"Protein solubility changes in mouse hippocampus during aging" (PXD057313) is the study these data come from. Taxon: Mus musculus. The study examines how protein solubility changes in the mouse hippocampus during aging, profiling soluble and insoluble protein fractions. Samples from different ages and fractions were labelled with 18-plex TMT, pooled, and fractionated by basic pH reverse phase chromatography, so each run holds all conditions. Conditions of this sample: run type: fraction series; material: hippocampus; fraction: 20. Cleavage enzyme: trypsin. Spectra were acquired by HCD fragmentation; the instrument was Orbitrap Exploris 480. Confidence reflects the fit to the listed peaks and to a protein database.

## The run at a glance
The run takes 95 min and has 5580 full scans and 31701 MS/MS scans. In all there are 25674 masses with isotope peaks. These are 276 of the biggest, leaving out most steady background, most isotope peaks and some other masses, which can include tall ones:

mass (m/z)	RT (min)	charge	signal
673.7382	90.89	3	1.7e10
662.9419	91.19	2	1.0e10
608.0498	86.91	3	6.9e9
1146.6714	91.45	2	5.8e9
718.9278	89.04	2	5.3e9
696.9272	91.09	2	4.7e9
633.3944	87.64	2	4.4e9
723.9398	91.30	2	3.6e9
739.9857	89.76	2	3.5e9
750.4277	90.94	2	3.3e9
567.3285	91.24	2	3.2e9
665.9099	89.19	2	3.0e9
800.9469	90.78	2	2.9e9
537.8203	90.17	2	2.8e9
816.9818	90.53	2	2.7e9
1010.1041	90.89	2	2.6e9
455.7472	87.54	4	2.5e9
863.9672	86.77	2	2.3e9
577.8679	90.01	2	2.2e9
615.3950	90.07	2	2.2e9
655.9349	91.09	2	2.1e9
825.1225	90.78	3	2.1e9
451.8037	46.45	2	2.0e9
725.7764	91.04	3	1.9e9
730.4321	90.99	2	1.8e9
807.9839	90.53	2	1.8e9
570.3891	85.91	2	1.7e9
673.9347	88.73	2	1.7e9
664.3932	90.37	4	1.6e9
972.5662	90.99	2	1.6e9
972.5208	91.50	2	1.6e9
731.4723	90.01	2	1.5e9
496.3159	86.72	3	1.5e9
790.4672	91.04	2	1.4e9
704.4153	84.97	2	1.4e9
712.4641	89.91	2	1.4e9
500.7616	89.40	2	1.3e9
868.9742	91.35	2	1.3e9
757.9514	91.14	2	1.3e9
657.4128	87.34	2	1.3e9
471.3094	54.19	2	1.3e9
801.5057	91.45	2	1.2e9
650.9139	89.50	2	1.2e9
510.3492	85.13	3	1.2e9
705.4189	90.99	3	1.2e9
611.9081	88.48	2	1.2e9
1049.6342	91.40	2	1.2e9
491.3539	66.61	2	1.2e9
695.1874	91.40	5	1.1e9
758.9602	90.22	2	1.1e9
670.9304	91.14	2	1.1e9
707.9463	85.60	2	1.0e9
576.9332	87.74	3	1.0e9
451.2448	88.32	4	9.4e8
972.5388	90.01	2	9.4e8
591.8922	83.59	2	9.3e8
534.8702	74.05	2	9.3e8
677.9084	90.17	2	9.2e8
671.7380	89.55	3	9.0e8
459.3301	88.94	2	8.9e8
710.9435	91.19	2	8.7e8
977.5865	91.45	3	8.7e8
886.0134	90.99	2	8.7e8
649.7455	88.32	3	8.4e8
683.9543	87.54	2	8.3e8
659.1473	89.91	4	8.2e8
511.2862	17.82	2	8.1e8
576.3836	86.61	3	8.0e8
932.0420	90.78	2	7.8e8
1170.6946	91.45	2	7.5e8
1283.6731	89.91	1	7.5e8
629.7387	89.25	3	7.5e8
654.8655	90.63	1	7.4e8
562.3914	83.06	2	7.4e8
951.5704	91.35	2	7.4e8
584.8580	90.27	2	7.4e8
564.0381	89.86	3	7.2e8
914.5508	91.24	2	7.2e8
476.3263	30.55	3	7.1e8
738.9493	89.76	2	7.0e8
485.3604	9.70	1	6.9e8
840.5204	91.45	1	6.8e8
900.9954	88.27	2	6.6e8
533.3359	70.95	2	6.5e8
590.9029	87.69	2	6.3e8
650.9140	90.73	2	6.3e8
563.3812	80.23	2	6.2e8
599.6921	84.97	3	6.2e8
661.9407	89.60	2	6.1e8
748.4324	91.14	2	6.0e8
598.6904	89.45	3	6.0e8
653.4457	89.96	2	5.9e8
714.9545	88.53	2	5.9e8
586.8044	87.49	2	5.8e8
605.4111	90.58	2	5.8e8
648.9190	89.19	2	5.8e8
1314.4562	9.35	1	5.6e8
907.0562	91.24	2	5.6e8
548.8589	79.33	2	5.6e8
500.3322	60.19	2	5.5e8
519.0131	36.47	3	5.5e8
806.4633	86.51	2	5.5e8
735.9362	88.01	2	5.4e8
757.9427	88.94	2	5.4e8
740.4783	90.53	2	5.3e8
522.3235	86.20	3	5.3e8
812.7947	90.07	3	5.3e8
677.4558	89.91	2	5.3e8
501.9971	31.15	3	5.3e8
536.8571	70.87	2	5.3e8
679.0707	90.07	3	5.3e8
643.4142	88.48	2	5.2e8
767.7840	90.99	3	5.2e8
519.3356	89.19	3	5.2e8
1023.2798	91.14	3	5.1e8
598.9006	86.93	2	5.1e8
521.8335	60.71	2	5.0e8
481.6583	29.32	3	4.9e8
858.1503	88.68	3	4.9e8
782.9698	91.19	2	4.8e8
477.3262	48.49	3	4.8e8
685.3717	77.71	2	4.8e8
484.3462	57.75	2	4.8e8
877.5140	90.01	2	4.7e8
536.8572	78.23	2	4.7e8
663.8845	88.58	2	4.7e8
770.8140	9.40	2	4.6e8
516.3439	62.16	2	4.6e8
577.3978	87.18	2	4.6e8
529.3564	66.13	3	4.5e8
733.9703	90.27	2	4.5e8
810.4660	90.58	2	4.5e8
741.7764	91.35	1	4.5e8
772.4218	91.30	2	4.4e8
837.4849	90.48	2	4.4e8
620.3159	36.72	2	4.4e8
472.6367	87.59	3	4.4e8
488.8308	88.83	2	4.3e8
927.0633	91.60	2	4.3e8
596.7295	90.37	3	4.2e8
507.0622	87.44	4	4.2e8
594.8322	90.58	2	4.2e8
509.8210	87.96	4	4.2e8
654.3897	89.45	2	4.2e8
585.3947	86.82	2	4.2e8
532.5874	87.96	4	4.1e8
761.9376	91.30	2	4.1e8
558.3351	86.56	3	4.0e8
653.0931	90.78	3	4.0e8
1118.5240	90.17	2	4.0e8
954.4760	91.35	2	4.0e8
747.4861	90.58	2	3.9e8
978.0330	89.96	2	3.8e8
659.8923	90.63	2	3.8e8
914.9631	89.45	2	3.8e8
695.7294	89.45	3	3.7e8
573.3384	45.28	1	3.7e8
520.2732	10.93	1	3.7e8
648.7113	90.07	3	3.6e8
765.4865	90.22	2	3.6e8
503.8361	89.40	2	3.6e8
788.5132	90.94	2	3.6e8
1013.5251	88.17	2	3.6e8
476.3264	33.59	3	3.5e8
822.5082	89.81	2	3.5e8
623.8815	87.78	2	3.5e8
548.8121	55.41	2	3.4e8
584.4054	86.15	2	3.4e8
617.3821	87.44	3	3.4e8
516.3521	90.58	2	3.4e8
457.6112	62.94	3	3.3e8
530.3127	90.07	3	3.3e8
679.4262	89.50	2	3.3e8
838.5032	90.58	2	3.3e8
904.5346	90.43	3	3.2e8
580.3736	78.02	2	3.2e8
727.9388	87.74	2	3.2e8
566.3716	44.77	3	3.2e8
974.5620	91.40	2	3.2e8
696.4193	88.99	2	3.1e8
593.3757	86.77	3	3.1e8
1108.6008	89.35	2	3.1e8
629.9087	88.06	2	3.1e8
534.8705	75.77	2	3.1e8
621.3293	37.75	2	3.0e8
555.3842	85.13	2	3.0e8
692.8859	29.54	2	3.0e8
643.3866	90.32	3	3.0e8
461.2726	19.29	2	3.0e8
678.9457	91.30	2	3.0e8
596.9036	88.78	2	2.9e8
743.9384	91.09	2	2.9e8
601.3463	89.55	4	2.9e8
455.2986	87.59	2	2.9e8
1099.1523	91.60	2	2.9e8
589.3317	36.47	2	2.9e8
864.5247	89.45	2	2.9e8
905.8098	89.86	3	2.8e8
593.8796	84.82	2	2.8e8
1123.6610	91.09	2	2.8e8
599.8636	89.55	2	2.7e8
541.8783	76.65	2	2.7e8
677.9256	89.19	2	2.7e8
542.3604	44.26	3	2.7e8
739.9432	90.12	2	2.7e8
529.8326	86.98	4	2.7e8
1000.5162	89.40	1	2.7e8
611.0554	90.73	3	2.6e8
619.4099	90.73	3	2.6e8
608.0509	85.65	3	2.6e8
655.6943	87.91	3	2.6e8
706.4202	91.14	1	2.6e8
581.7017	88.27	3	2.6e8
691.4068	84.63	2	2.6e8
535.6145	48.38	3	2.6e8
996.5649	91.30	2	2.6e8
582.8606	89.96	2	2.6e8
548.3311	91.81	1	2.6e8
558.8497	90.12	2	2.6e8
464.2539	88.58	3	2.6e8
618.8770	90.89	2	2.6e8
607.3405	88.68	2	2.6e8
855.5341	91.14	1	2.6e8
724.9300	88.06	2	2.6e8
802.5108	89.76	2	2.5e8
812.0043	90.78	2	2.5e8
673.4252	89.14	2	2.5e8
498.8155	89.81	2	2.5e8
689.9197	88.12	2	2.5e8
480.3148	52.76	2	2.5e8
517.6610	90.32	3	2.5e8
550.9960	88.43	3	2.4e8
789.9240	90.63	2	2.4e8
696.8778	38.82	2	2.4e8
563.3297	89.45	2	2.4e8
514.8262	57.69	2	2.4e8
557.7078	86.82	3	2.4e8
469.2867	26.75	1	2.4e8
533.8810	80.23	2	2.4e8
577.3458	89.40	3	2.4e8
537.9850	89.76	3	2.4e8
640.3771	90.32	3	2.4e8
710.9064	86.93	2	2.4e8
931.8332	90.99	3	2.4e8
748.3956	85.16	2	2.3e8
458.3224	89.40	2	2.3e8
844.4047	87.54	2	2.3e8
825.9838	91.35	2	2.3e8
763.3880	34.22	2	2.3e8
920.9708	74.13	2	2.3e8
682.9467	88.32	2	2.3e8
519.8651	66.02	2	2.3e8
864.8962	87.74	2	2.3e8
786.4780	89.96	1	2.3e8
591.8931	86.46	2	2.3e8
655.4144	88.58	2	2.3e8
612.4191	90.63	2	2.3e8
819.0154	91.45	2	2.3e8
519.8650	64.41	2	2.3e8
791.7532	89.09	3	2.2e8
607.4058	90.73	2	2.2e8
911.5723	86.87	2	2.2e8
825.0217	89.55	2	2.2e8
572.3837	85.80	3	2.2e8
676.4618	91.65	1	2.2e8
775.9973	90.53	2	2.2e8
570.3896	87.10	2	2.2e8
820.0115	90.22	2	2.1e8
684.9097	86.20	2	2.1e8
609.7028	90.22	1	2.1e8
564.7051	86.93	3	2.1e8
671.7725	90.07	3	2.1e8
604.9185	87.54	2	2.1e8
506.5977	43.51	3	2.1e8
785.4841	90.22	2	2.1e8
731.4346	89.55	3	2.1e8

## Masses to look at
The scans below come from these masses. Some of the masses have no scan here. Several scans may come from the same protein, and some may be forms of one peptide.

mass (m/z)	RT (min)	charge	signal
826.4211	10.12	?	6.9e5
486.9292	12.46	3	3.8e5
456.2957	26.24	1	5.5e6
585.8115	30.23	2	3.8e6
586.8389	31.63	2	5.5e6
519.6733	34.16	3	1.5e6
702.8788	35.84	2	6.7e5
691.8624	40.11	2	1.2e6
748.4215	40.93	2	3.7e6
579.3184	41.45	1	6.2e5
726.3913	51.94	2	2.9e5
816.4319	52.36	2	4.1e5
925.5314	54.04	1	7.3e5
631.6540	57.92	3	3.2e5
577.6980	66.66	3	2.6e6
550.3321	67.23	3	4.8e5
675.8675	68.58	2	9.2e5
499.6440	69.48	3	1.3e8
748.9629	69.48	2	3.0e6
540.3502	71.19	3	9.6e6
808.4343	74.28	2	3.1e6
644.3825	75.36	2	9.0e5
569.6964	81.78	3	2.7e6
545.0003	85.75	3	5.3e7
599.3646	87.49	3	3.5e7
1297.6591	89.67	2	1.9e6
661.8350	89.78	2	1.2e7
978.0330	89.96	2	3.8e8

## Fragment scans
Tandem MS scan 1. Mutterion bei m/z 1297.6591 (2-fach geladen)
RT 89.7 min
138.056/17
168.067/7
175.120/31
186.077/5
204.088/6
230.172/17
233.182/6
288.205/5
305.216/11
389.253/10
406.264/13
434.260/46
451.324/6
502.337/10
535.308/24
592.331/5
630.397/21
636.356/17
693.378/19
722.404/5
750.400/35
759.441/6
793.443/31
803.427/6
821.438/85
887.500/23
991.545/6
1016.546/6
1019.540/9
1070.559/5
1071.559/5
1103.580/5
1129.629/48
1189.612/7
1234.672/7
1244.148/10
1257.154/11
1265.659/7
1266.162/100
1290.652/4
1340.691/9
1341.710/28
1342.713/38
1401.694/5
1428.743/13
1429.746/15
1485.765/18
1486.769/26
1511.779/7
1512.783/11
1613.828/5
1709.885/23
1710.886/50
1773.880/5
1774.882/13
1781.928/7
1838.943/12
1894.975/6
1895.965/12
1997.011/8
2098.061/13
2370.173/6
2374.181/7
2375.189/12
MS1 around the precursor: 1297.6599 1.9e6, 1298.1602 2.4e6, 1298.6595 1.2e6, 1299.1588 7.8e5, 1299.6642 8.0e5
Putative IDs: {"(+304.21)-ETTGGAPTM(+15.99)SPDLEQEQLTIR": "99%"}
Source protein: Reticulon-3 (Rtn3, Q9ES97)
Assigned peaks:
175.12: y1
288.21: y2
389.25: y3
502.34: y4
630.40: y5
759.44: y6
887.50: y7
1016.55: y8
1129.63: y9
1341.71: y11
1428.74: y12
1773.88: y15
434.26: b1
535.31: b2
636.36: b3
693.38: b4
750.40: b5
821.44: b6
1019.54: b8
1511.78: y13-CH4SO
1709.89: y15-CH4SO
1894.98: y18-CH4SO
803.43: b6-H2O
1189.61: b10-CH4SO
1401.69: b12-CH4SO
406.26: a1
722.40: a5
793.44: a6
991.55: a8
1265.66: parent-CH4SO²⁺
305.22: tag ion
1342.71: y11 isotope
1429.75: y12 isotope
1512.78: y13-CH4SO isotope
1895.97: y18-CH4SO isotope

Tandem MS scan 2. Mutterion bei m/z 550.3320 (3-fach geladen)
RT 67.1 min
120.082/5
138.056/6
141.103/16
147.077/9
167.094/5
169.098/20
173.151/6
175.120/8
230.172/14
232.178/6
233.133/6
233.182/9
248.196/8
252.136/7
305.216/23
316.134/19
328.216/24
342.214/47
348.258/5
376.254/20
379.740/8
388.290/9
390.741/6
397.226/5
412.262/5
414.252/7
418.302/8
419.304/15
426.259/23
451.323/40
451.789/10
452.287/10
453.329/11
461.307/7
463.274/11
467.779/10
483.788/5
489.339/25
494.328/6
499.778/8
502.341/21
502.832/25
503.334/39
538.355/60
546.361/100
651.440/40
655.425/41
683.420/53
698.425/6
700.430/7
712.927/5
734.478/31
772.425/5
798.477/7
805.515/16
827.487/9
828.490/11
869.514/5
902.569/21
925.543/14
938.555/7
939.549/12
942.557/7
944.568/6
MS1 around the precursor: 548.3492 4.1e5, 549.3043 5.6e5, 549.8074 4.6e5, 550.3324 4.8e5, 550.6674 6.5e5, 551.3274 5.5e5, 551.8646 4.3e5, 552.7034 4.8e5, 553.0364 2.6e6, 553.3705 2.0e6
Putative IDs: {"(+304.21)-ALGHPAM(+15.99)LSK(+304.21)": "99%"}
Source protein: Ubiquitin carboxyl-terminal hydrolase 9X (Usp9x, P70398)
Assigned peaks:
451.32: y1
538.36: y2
651.44: y3
798.48: y4
869.51: y5
483.79: y6²⁺
376.25: b1
489.34: b2
546.36: b3
683.42: b4
342.21: b4²⁺
390.74: b5²⁺
426.26: b6²⁺
499.78: b7²⁺
734.48: y4-CH4SO
805.52: y5-CH4SO
902.57: y6-CH4SO
451.79: y6-CH4SO²⁺
348.26: a1
655.43: a4
141.10: internal-PA-CO
169.10: internal-PA
316.13: internal-PAM(+15.99)
305.22: tag ion
452.29: y6-CH4SO²⁺ isotope

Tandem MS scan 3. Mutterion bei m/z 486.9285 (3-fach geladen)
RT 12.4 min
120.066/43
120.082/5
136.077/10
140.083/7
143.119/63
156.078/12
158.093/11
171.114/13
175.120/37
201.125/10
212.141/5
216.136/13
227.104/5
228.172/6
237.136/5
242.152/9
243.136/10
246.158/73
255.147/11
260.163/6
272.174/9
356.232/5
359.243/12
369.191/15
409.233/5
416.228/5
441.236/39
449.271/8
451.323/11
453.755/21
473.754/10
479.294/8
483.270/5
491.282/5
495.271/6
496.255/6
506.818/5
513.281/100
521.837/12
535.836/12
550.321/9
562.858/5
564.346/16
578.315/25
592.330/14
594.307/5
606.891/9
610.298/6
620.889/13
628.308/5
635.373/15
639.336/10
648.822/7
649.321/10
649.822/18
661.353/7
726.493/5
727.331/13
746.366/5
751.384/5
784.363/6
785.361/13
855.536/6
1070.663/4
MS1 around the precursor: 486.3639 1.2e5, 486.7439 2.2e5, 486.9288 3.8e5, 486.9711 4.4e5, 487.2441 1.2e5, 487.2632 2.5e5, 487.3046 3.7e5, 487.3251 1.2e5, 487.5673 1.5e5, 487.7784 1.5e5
Putative IDs: {"(+304.21)-GSEPRDPGSPR": "98%"}
Source protein: Arf-GAP with GTPase, ANK repeat and PH domain-containing protein 2 (Agap2, Q3UHD9)
Assigned peaks:
175.12: y1
272.17: y2
416.23: y4
513.28: y5
628.31: y6
441.24: y8²⁺
449.27: b2
578.32: b3
473.75: b6²⁺
594.31: b9²⁺
158.09: y1-NH3
255.15: y2-NH3
495.27: y5-H2O
496.26: y5-NH3
610.30: y6-H2O
550.32: a3
369.19: internal-PRD

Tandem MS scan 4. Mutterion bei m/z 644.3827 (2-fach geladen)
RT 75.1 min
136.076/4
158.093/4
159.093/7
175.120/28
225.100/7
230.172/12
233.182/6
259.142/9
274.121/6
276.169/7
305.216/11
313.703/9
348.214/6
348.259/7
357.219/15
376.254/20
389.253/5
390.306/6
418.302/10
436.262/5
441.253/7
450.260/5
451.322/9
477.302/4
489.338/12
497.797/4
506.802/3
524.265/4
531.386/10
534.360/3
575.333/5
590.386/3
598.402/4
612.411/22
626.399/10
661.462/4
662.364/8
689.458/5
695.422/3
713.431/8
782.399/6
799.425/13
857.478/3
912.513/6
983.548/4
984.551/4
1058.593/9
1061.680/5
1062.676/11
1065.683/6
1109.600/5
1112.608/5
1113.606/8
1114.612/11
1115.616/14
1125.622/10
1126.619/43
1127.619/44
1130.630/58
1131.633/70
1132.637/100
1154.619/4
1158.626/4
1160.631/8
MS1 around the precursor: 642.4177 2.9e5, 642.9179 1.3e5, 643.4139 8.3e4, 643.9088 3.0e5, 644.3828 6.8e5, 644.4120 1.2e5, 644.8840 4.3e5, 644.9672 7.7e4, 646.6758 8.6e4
Putative IDs: {"(+304.21)-AIHSWLTR": "99%"}
Source protein: Proteasome subunit beta type-4 (Psmb4, P99026)
Assigned peaks:
175.12: y1
276.17: y2
389.25: y3
575.33: y4
662.36: y5
799.43: y6
912.51: y7
376.25: b1
489.34: b2
626.40: b3
713.43: b4
357.22: b4²⁺
450.26: b5²⁺
506.80: b6²⁺
158.09: y1-NH3
259.14: y2-NH3
782.40: y6-NH3
695.42: b4-H2O
348.21: b4-H2O²⁺
441.25: b5-H2O²⁺
497.80: b6-H2O²⁺
348.26: a1
598.40: a3
524.27: internal-IHSW
159.09: imm(W)
305.22: tag ion

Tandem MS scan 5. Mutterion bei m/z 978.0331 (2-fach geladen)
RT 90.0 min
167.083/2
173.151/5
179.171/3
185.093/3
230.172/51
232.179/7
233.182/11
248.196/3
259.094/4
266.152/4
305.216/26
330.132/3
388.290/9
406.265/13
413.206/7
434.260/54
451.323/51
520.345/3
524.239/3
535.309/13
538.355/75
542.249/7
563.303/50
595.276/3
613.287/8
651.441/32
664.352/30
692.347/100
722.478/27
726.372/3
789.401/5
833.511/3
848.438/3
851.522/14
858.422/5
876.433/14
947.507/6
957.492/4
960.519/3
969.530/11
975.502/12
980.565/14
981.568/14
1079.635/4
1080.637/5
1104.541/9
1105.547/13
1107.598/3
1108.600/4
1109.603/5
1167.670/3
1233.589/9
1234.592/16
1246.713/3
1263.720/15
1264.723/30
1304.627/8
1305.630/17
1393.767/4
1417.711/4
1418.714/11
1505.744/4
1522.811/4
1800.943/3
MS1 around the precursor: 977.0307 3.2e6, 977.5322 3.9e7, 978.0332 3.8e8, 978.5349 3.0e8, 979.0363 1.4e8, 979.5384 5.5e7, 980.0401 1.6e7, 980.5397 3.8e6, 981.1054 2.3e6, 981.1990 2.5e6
Putative IDs: {"(+304.21)-EEEPSVEEALSK(+304.21)": "99%"}
Source protein: Beta-adducin (Add2, Q9QYB8)
Assigned peaks:
451.32: y1
538.36: y2
651.44: y3
722.48: y4
851.52: y5
980.57: y6
1079.64: y7
1263.72: y9
434.26: b1
563.30: b2
692.35: b3
789.40: b4
876.43: b5
975.50: b6
1104.54: b7
1233.59: b8
1304.63: b9
1417.71: b10
520.35: y2-H2O
833.51: y5-H2O
858.42: b5-H2O
957.49: b6-H2O
406.27: a1
535.31: a2
664.35: a3
848.44: a5
947.51: a6
167.08: internal-PS-H2O
185.09: internal-PS
259.09: internal-EE
330.13: internal-EEA
413.21: internal-EPSV
542.25: internal-PSVEE
613.29: internal-PSVEEA
305.22: tag ion
981.57: y6 isotope
1080.64: y7 isotope

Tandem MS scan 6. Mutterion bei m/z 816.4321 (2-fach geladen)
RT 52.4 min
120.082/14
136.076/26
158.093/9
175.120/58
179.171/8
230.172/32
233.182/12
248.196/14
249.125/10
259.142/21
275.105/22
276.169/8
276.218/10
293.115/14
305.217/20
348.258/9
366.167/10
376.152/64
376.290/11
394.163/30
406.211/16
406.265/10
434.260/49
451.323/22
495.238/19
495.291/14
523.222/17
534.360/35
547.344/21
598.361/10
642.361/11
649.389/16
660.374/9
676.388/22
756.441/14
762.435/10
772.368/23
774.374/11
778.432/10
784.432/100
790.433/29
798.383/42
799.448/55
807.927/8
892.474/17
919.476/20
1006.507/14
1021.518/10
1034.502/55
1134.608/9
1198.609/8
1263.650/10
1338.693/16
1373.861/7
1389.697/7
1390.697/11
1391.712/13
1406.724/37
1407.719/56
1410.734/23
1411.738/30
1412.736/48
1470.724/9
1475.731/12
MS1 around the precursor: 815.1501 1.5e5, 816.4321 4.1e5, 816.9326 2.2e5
Putative IDs: {"(+304.21)-EIENEDM(+15.99)K(+304.21)": "99%"}
Source protein: Protein diaphanous homolog 1 (Diaph1, O08808)
Assigned peaks:
451.32: y1
598.36: y2
1198.61: y7
434.26: b1
547.34: b2
676.39: b3
790.43: b4
919.48: b5
1034.50: b6
534.36: y2-CH4SO
649.39: y3-CH4SO
778.43: y4-CH4SO
892.47: y5-CH4SO
1021.52: y6-CH4SO
1134.61: y7-CH4SO
406.27: a1
762.44: a4
1006.51: a6
784.43: parent-CH4SO²⁺
305.22: tag ion

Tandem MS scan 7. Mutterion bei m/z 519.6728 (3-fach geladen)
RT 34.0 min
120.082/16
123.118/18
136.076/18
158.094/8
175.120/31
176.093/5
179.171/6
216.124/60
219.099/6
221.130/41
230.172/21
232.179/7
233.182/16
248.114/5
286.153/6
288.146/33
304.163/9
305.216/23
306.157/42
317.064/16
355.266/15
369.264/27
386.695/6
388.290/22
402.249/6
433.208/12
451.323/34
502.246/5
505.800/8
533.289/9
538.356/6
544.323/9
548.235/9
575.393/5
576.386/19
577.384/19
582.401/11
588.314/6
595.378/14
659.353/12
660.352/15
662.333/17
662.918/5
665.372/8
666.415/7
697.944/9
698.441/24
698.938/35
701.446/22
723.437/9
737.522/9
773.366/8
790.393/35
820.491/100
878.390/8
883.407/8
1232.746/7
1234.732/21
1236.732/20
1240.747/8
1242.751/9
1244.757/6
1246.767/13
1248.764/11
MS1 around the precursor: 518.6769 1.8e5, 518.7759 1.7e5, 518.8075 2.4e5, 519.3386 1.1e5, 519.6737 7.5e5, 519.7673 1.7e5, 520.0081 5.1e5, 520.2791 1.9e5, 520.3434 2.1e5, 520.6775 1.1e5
Putative IDs: {"(+304.21)-K(+304.21)PGAGSK(+304.21)": "99%"}
Source protein: tRNA (34-2'-O)-methyltransferase regulator WDR6 (Wdr6, Q99ME2)
Assigned peaks:
451.32: y1
538.36: y2
595.38: y3
666.42: y4
723.44: y5
820.49: y6
737.52: b1
369.26: b1²⁺
305.22: tag ion

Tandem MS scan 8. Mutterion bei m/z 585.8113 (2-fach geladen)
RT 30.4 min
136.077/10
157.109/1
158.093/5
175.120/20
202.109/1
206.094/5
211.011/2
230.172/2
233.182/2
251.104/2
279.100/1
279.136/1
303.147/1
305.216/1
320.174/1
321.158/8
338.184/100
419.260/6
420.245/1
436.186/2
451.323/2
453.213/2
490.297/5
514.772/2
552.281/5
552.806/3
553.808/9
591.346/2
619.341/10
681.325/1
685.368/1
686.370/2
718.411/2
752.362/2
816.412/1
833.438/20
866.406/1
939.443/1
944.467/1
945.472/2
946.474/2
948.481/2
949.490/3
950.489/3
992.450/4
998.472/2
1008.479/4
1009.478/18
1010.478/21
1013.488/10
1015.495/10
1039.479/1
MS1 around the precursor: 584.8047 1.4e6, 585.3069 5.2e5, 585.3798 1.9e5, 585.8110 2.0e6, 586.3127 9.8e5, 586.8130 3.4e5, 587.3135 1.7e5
Putative IDs: {"(+304.21)-NAEVDYR": "99%"}
Source protein: Cadherin-10 (Cdh10, P70408)
Assigned peaks:
175.12: y1
338.18: y2
453.21: y3
552.28: y4
681.33: y5
752.36: y6
419.26: b1
490.30: b2
619.34: b3
718.41: b4
833.44: b5
157.11: y1-H2O
158.09: y1-NH3
320.17: y2-H2O
321.16: y2-NH3
436.19: y3-NH3
816.41: b5-NH3
591.35: a3
251.10: internal-DY-CO
279.10: internal-DY
136.08: imm(Y)
305.22: tag ion

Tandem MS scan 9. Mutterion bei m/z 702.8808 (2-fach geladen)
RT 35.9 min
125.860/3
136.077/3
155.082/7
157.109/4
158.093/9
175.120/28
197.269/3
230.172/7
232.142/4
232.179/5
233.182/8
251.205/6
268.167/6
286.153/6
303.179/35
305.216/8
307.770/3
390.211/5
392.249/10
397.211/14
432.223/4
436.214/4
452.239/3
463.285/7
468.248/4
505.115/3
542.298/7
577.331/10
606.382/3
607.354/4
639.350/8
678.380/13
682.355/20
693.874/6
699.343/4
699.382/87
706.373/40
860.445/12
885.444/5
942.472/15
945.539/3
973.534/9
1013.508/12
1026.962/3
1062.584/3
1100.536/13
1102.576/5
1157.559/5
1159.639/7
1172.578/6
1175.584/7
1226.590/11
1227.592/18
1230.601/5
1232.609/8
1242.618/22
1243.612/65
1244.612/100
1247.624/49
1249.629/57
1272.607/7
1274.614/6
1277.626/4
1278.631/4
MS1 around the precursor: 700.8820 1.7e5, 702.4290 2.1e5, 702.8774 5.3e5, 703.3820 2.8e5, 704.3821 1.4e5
Putative IDs: {"(+304.21)-SAGGEPGLEAGR": "99%"}
Source protein: Protein Wiz (Wiz, O88286)
Assigned peaks:
175.12: y1
232.14: y2
303.18: y3
432.22: y4
699.38: y7
885.44: y9
942.47: y10
1013.51: y11
392.25: b1
463.29: b2
577.33: b4
706.37: b5
860.45: b7
973.53: b8
1102.58: b9
157.11: y1-H2O
158.09: y1-NH3
286.15: y3-NH3
682.36: y7-NH3
678.38: a5
945.54: a8
693.87: parent-H2O²⁺
268.17: internal-PGL
397.21: internal-EPGL
468.25: internal-PGLEA
305.22: tag ion

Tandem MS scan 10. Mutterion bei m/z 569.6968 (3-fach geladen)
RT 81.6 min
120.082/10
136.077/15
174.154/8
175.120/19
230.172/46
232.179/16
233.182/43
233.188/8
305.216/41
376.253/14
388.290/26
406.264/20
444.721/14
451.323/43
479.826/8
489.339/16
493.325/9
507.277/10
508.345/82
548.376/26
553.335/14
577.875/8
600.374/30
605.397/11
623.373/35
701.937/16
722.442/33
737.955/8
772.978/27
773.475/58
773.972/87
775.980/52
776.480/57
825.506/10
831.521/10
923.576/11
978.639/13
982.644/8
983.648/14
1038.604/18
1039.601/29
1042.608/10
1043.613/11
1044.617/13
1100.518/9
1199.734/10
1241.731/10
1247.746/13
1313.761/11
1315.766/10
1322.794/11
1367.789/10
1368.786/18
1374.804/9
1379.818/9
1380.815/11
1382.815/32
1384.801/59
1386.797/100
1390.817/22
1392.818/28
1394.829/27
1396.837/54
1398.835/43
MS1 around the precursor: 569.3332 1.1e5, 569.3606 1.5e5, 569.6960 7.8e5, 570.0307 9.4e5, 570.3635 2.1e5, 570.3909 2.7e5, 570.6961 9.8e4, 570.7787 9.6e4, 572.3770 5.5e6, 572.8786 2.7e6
Putative IDs: {"(+304.21)-TFK(+304.21)VDGK(+304.21)": "99%"}
Source protein: LIM and calponin homology domains-containing protein 1 (Limch1, Q3UH68)
Assigned peaks:
451.32: y1
508.35: y2
623.37: y3
722.44: y4
577.88: y5²⁺
406.26: b1
553.34: b2
493.33: b3²⁺
1199.73: b5
600.37: b5²⁺
120.08: imm(F)
305.22: tag ion

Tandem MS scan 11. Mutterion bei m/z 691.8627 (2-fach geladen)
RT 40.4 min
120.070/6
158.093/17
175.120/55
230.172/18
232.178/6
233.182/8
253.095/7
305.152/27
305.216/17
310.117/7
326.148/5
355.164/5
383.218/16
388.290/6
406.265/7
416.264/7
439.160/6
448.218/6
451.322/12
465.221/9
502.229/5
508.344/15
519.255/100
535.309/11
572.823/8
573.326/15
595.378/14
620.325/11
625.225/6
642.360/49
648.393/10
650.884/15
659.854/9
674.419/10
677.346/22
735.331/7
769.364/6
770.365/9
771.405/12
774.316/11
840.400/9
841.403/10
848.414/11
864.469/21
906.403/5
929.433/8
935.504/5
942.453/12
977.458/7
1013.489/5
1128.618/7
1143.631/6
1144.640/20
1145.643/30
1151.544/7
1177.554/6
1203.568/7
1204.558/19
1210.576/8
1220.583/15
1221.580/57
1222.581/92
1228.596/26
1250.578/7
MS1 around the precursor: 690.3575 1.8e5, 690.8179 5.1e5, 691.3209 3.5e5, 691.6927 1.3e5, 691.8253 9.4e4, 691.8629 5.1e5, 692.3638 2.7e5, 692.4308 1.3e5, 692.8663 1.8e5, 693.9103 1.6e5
Putative IDs: {"(+304.21)-TELTDASGER": "99%"}
Source protein: Disco-interacting protein 2 homolog A (Dip2a, Q8BWT5)
Assigned peaks:
175.12: y1
448.22: y4
519.26: y5
735.33: y7
848.41: y8
977.46: y9
406.27: b1
535.31: b2
648.39: b3
864.47: b5
935.50: b6
158.09: y1-NH3
502.23: y5-NH3
305.22: tag ion

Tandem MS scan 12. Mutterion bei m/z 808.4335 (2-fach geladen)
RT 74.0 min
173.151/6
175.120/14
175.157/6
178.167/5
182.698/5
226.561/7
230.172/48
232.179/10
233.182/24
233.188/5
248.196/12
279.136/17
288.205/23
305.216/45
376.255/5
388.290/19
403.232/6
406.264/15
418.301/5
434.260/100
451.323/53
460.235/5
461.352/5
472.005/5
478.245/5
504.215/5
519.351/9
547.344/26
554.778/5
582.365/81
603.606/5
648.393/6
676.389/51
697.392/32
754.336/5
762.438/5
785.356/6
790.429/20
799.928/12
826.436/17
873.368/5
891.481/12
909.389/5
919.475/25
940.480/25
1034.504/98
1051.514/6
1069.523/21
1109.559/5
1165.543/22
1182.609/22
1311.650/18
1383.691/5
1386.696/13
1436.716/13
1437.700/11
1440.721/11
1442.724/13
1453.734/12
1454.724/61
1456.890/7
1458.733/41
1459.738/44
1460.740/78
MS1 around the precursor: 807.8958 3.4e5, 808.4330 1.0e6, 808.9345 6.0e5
Compared with scan 6, this peptide measures about 16.00 Da lighter. Recurring here: scan 6's b1, b2, b3, b4, b5, b6 and y1. Moved by the same mass: scan 6's y2 to 582.37, y7 to 1182.61.
Putative IDs: {"(+304.21)-EIENEDMK(+304.21)": "99%"}
Source protein: Protein diaphanous homolog 1 (Diaph1, O08808)
Assigned peaks:
451.32: y1
582.37: y2
697.39: y3
826.44: y4
940.48: y5
1069.52: y6
1182.61: y7
434.26: b1
547.34: b2
676.39: b3
790.43: b4
919.48: b5
1034.50: b6
1165.54: b7
1051.51: y6-H2O
406.26: a1
519.35: a2
648.39: a3
762.44: a4
891.48: a5
799.93: parent-NH3²⁺
305.22: tag ion

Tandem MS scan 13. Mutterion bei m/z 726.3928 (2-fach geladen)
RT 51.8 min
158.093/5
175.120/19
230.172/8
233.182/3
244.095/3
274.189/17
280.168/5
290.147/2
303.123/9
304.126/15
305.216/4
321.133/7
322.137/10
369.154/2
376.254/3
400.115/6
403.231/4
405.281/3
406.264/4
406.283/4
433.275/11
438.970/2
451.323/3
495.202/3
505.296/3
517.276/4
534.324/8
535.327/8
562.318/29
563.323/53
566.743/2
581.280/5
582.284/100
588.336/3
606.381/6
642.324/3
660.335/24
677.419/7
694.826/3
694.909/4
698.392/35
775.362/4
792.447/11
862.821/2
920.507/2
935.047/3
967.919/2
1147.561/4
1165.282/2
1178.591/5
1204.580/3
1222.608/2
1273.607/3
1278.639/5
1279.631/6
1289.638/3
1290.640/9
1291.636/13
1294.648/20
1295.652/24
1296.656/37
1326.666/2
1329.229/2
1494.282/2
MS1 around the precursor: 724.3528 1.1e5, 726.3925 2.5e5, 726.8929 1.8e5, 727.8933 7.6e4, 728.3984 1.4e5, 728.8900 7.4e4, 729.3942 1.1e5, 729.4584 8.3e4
Putative IDs: {"(+304.21)-TSLADQEEVR": "99%"}
Source protein: Phospholipid-transporting ATPase IA (Atp8a1, P70704)
Assigned peaks:
175.12: y1
274.19: y2
403.23: y3
660.34: y5
775.36: y6
406.26: b1
606.38: b3
677.42: b4
792.45: b5
920.51: b6
1178.59: b8
158.09: y1-NH3
642.32: y5-H2O
305.22: tag ion

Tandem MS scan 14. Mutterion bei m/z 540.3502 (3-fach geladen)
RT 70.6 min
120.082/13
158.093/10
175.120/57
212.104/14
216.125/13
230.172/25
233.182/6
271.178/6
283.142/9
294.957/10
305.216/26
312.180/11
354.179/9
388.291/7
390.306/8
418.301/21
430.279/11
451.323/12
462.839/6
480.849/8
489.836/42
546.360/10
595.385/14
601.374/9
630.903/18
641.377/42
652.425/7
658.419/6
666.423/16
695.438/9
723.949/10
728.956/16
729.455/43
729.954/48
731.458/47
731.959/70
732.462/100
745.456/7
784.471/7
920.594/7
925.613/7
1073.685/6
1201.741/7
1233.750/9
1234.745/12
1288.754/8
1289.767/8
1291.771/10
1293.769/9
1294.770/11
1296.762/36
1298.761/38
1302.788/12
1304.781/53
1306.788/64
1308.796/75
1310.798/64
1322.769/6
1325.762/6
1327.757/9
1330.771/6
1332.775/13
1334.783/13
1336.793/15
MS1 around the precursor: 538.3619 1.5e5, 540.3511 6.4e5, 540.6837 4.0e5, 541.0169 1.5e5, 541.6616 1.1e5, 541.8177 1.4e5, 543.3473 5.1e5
Putative IDs: {"(+304.21)-LQK(+304.21)PNAAIR": "99%"}
Source protein: Hsc70-interacting protein (St13, Q99L47)
Assigned peaks:
175.12: y1
430.28: y4
641.38: y6
1073.69: y7
1201.74: y8
601.37: y8²⁺
418.30: b1
546.36: b2
489.84: b3²⁺
595.39: b5²⁺
630.90: b6²⁺
666.42: b7²⁺
158.09: y1-NH3
271.18: y2-NH3
390.31: a1
283.14: internal-PNA
354.18: internal-PNAA
305.22: tag ion

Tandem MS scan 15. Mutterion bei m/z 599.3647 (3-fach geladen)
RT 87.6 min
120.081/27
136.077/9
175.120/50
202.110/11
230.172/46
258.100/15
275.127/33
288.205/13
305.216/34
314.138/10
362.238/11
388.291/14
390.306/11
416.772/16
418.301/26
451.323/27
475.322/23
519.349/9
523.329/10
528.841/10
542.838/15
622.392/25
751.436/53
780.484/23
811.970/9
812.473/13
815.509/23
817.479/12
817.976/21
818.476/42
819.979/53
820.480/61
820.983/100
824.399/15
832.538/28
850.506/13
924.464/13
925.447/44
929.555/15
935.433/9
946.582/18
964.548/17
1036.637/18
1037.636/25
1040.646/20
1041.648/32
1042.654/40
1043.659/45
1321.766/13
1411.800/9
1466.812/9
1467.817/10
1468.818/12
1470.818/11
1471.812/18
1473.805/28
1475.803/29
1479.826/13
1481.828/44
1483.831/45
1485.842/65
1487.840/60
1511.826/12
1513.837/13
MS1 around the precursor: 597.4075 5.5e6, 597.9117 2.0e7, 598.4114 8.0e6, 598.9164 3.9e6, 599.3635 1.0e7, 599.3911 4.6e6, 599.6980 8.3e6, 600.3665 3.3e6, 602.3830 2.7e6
Putative IDs: {"(+304.21)-GLFEVNPQK(+304.21)R": "99%"}
Source protein: Adipocyte plasma membrane-associated protein (Apmap, Q9D7N9)
Assigned peaks:
175.12: y1
832.54: y4
416.77: y4²⁺
946.58: y5
523.33: y6²⁺
1321.77: y8
362.24: b1
475.32: b2
622.39: b3
751.44: b4
850.51: b5
964.55: b6
815.51: y4-NH3
929.56: y5-NH3
120.08: imm(F)
305.22: tag ion

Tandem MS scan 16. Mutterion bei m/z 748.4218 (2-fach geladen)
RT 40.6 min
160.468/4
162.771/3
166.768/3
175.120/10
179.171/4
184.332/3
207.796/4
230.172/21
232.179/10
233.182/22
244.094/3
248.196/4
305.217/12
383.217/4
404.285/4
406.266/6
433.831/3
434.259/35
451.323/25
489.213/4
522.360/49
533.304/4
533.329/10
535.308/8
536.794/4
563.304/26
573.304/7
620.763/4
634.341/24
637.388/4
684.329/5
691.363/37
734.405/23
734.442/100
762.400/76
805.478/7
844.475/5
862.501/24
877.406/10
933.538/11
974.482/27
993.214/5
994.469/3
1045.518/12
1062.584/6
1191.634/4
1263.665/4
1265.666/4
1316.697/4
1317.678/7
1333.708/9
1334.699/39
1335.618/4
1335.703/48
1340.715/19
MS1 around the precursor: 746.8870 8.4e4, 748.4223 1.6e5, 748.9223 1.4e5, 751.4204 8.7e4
Putative IDs: {"(+304.21)-EEAGAPDAK(+304.21)": "99%"}
Source protein: Arf-GAP with GTPase, ANK repeat and PH domain-containing protein 2 (Agap2, Q3UHD9)
Assigned peaks:
451.32: y1
522.36: y2
637.39: y3
734.44: y4
805.48: y5
862.50: y6
933.54: y7
1062.58: y8
434.26: b1
563.30: b2
634.34: b3
691.36: b4
762.40: b5
974.48: b7
1045.52: b8
406.27: a1
535.31: a2
734.41: a5
305.22: tag ion

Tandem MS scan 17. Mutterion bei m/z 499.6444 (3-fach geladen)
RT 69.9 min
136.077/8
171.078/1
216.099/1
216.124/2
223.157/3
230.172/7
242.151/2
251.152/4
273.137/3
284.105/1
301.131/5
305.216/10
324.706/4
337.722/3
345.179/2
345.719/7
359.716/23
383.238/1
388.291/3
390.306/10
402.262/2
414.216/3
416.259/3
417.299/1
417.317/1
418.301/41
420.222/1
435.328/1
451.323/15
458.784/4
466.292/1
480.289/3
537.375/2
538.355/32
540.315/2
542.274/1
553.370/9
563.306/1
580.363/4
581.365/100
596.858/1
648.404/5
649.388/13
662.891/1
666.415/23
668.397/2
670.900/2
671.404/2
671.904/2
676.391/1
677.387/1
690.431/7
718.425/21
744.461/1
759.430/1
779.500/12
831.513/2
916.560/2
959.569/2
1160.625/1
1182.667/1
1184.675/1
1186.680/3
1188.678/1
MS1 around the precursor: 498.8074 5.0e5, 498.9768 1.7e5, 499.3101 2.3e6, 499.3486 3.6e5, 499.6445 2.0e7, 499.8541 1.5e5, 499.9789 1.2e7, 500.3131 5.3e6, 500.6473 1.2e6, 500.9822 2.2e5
Putative IDs: {"(+304.21)-IYHLQSK(+304.21)": "99%"}
Source protein: Phosphatidylinositol transfer protein alpha isoform (Pitpna, P53810)
Assigned peaks:
451.32: y1
538.36: y2
666.42: y3
779.50: y4
916.56: y5
458.78: y5²⁺
540.32: y6²⁺
418.30: b1
581.37: b2
718.43: b3
359.72: b3²⁺
831.51: b4
416.26: b4²⁺
959.57: b5
480.29: b5²⁺
648.40: y3-H2O
649.39: y3-NH3
324.71: y3-H2O²⁺
390.31: a1
553.37: a2
690.43: a3
216.10: internal-QS
223.16: internal-HL-CO
242.15: internal-LQ
251.15: internal-HL
273.14: internal-YH-CO
301.13: internal-YH
414.22: internal-YHL
542.27: internal-YHLQ
136.08: imm(Y)
305.22: tag ion

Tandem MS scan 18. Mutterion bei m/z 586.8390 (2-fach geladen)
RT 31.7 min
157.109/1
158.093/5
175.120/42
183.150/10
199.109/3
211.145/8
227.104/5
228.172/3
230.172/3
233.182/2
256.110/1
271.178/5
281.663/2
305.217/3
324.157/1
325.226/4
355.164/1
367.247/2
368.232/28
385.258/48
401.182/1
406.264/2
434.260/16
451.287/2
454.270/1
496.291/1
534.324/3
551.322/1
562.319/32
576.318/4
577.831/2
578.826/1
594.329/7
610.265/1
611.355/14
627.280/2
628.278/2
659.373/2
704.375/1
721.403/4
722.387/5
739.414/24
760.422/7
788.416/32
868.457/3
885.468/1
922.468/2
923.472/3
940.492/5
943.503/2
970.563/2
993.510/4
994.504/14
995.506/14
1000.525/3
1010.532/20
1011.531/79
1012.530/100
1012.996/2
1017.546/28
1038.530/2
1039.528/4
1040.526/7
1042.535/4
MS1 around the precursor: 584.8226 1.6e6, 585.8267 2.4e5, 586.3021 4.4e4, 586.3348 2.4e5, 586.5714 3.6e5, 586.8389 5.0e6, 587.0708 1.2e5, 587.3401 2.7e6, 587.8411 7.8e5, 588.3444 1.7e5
Putative IDs: {"(+304.21)-EQPEPLR": "99%"}
Source protein: Rho guanine nucleotide exchange factor 17 (Arhgef17, Q80U35)
Assigned peaks:
175.12: y1
385.26: y3
611.36: y5
739.41: y6
434.26: b1
562.32: b2
659.37: b3
788.42: b4
885.47: b5
157.11: y1-H2O
158.09: y1-NH3
271.18: y2-NH3
367.25: y3-H2O
368.23: y3-NH3
496.29: y4-H2O
594.33: y5-NH3
721.40: y6-H2O
722.39: y6-NH3
406.26: a1
534.32: a2
760.42: a4
577.83: parent-H2O²⁺
183.15: internal-PL-CO
199.11: internal-PE-CO
211.15: internal-PL
227.10: internal-PE
324.16: internal-PEP
355.16: internal-QPE
305.22: tag ion

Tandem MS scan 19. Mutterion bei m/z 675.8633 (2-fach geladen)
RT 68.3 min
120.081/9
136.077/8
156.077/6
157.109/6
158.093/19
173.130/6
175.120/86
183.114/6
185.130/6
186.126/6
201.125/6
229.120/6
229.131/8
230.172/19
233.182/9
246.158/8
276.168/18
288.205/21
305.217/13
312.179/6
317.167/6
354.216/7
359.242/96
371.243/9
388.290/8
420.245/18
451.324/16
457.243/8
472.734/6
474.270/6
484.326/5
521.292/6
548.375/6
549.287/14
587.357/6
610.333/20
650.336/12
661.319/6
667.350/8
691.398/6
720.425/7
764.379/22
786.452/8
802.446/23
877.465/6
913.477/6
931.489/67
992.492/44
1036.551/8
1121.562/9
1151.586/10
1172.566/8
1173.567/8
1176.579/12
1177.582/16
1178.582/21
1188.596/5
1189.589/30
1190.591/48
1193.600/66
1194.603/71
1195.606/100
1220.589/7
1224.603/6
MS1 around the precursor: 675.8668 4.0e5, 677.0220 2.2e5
Putative IDs: {"(+304.21)-DETNLDLAR": "90%"}
Source protein: DNA repair endonuclease XPF (Ercc4, Q9QZD4)
Assigned peaks:
175.12: y1
246.16: y2
359.24: y3
474.27: y4
587.36: y5
802.45: y7
931.49: y8
420.25: b1
549.29: b2
650.34: b3
764.38: b4
877.47: b5
992.49: b6
157.11: y1-H2O
158.09: y1-NH3
229.13: y2-NH3
457.24: y4-NH3
913.48: y8-H2O
521.29: a2
667.35: parent-NH3²⁺
185.13: internal-LA
201.13: internal-LD-CO
229.12: internal-LD
305.22: tag ion

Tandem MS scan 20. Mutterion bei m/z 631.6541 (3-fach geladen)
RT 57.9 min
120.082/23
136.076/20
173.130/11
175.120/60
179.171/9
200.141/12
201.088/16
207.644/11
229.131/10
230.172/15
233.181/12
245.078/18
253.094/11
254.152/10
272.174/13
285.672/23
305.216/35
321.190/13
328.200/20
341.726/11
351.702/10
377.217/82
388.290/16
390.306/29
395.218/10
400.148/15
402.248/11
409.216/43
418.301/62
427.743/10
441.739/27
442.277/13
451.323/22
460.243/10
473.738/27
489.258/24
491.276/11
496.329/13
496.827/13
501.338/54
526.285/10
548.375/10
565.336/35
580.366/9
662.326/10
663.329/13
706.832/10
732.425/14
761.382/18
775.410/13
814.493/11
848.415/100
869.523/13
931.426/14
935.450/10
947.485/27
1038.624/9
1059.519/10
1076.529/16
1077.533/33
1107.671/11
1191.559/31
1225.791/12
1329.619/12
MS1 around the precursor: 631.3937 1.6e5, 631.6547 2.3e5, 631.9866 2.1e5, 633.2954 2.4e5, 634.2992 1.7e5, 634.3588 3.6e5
Putative IDs: {"(+304.21)-IM(+15.99)HDEVSETENIR": "99%"}
Source protein: Ras-specific guanine nucleotide-releasing factor 1 (Rasgrf1, P27671)
Assigned peaks:
175.12: y1
402.25: y3
761.38: y6
848.42: y7
947.49: y8
1076.53: y9
1191.56: y10
418.30: b1
565.34: b2
351.70: b3²⁺
409.22: b4²⁺
473.74: b5²⁺
501.34: b2-CH4SO
390.31: a1
305.22: tag ion

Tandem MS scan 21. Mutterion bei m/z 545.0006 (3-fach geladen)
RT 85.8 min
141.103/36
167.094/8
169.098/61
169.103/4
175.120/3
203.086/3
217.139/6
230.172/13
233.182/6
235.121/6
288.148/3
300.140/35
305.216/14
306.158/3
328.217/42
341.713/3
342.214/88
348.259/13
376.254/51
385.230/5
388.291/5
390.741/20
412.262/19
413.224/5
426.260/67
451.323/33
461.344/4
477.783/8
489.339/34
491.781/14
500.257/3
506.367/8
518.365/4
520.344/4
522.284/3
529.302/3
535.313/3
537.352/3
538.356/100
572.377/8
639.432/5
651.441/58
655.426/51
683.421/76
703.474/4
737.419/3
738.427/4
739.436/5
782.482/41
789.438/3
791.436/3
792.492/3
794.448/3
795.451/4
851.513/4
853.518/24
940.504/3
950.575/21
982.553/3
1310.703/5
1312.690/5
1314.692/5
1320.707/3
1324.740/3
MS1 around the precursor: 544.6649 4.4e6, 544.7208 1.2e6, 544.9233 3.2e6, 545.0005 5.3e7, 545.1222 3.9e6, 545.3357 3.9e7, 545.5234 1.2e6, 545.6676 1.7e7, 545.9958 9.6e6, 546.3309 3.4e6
Against scan 2, this peptide measures about 15.99 Da lighter. Shared peaks include scan 2's b2, b4, b4²⁺, b5²⁺, b6²⁺, y1, y2 and y3. Shifted by that mass, divided by the ion's charge: that scan's b7²⁺ to 491.78, y4 to 782.48, y5 to 853.52.
Putative IDs: {"(+304.21)-ALGHPAMLSK(+304.21)": "99%"}
Source protein: Ubiquitin carboxyl-terminal hydrolase 9X (Usp9x, P70398)
Assigned peaks:
451.32: y1
538.36: y2
651.44: y3
782.48: y4
853.52: y5
950.58: y6
376.25: b1
489.34: b2
683.42: b4
342.21: b4²⁺
390.74: b5²⁺
851.51: b6
426.26: b6²⁺
982.55: b7
491.78: b7²⁺
520.34: y2-H2O
535.31: y7-H2O²⁺
348.26: a1
461.34: a2
518.37: a3
655.43: a4
141.10: internal-PA-CO
169.10: internal-PA
203.09: internal-AM
235.12: internal-HP
300.14: internal-PAM
306.16: internal-HPA
413.22: internal-PAML
500.26: internal-PAMLS
305.22: tag ion

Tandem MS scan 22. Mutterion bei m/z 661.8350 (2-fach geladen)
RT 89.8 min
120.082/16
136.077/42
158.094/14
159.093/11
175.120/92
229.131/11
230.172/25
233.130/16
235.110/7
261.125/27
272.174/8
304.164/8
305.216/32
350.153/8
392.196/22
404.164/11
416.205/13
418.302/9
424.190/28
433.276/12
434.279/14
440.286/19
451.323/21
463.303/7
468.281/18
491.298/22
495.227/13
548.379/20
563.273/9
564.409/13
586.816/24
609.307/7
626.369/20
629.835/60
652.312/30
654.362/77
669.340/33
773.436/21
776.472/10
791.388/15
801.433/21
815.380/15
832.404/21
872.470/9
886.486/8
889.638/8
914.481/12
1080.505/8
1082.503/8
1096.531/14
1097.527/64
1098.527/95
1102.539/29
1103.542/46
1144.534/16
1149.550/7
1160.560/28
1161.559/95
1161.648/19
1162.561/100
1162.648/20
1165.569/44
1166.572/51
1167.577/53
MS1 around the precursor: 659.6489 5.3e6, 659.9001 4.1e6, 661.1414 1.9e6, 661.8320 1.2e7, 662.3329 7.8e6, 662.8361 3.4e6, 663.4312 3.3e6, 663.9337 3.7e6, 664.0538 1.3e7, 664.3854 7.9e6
Putative IDs: {"(+304.21)-YWFAM(+15.99)ER": "99%"}
Source protein: V-type proton ATPase subunit S1 (Atp6ap1, Q9R1Q9)
Assigned peaks:
175.12: y1
304.16: y2
468.28: b1
654.36: b2
801.43: b3
872.47: b4
158.09: y1-NH3
791.39: y6-CH4SO
440.29: a1
626.37: a2
773.44: a3
629.84: parent-CH4SO²⁺
120.08: imm(F)
136.08: imm(Y)
159.09: imm(W)
305.22: tag ion

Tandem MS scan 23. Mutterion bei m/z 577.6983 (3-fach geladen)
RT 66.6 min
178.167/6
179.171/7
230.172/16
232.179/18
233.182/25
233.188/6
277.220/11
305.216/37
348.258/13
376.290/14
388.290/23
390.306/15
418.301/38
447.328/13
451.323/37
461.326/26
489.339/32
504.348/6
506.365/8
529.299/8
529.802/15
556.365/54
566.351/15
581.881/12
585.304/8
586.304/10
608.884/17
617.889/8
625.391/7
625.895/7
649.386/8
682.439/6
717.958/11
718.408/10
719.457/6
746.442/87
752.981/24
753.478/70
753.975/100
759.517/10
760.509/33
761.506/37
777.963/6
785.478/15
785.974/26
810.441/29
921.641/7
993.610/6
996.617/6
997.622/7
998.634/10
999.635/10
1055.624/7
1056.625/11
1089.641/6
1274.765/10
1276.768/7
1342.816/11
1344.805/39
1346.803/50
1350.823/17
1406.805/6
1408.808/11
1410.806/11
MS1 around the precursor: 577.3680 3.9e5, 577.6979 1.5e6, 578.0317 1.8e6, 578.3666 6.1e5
Putative IDs: {"(+304.21)-LAK(+304.21)PM(+15.99)DK(+304.21)": "98%"}
Source protein: DBIRD complex subunit ZNF326 (Znf326, O88291)
Assigned peaks:
451.32: y1
566.35: y2
810.44: y4
418.30: b1
489.34: b2
921.64: b3
461.33: b3²⁺
649.39: y3-CH4SO
746.44: y4-CH4SO
390.31: a1
556.37: parent-CH4SO³⁺
305.22: tag ion

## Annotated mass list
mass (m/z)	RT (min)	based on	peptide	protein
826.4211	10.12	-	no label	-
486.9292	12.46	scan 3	(+304.21)-GSEPRDPGSPR	Agap2
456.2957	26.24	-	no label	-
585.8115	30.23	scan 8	(+304.21)-NAEVDYR	Cdh10
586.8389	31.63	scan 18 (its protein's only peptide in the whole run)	(+304.21)-EQPEPLR	Arhgef17 (rests on one peptide)
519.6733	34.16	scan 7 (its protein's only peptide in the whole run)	(+304.21)-K(+304.21)PGAGSK(+304.21)	Wdr6 (rests on one peptide)
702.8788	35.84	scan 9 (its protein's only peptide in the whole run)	(+304.21)-SAGGEPGLEAGR	Wiz (rests on one peptide)
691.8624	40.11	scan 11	(+304.21)-TELTDASGER	Dip2a
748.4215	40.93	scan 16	(+304.21)-EEAGAPDAK(+304.21)	Agap2
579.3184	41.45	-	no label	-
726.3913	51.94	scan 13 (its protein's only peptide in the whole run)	(+304.21)-TSLADQEEVR	Atp8a1 (rests on one peptide)
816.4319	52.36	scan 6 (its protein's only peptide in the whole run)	(+304.21)-EIENEDM(+15.99)K(+304.21)	Diaph1 (rests on one peptide)
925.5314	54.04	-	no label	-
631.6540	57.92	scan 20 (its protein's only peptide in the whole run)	(+304.21)-IM(+15.99)HDEVSETENIR	Rasgrf1 (rests on one peptide)
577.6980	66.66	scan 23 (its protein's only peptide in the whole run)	(+304.21)-LAK(+304.21)PM(+15.99)DK(+304.21)	Znf326 (rests on one peptide)
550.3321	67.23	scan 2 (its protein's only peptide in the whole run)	(+304.21)-ALGHPAM(+15.99)LSK(+304.21)	Usp9x (rests on one peptide)
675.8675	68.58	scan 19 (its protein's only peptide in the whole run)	(+304.21)-DETNLDLAR	Ercc4 (rests on one peptide)
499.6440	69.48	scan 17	(+304.21)-IYHLQSK(+304.21)	Pitpna
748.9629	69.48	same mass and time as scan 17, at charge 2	(+304.21)-IYHLQSK(+304.21)	Pitpna
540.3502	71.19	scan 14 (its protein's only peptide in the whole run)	(+304.21)-LQK(+304.21)PNAAIR	St13 (rests on one peptide)
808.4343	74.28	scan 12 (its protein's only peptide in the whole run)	(+304.21)-EIENEDMK(+304.21)	Diaph1 (rests on one peptide)
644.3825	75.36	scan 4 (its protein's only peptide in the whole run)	(+304.21)-AIHSWLTR	Psmb4 (rests on one peptide)
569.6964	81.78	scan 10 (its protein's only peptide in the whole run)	(+304.21)-TFK(+304.21)VDGK(+304.21)	Limch1 (rests on one peptide)
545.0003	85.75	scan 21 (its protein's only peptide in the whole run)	(+304.21)-ALGHPAMLSK(+304.21)	Usp9x (rests on one peptide)
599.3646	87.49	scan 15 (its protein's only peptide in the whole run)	(+304.21)-GLFEVNPQK(+304.21)R	Apmap (rests on one peptide)
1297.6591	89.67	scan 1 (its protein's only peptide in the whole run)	(+304.21)-ETTGGAPTM(+15.99)SPDLEQEQLTIR	Rtn3 (rests on one peptide)
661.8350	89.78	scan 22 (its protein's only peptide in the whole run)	(+304.21)-YWFAM(+15.99)ER	Atp6ap1 (rests on one peptide)
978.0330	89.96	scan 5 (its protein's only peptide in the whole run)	(+304.21)-EEEPSVEEALSK(+304.21)	Add2 (rests on one peptide)

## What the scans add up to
- Scans 3 and 16: 2 peptides of Arf-GAP with GTPase, ANK repeat and PH domain-containing protein 2 (Agap2, Q3UHD9). These scans cover residues 46-56 and 453-461 of its 1186 residues.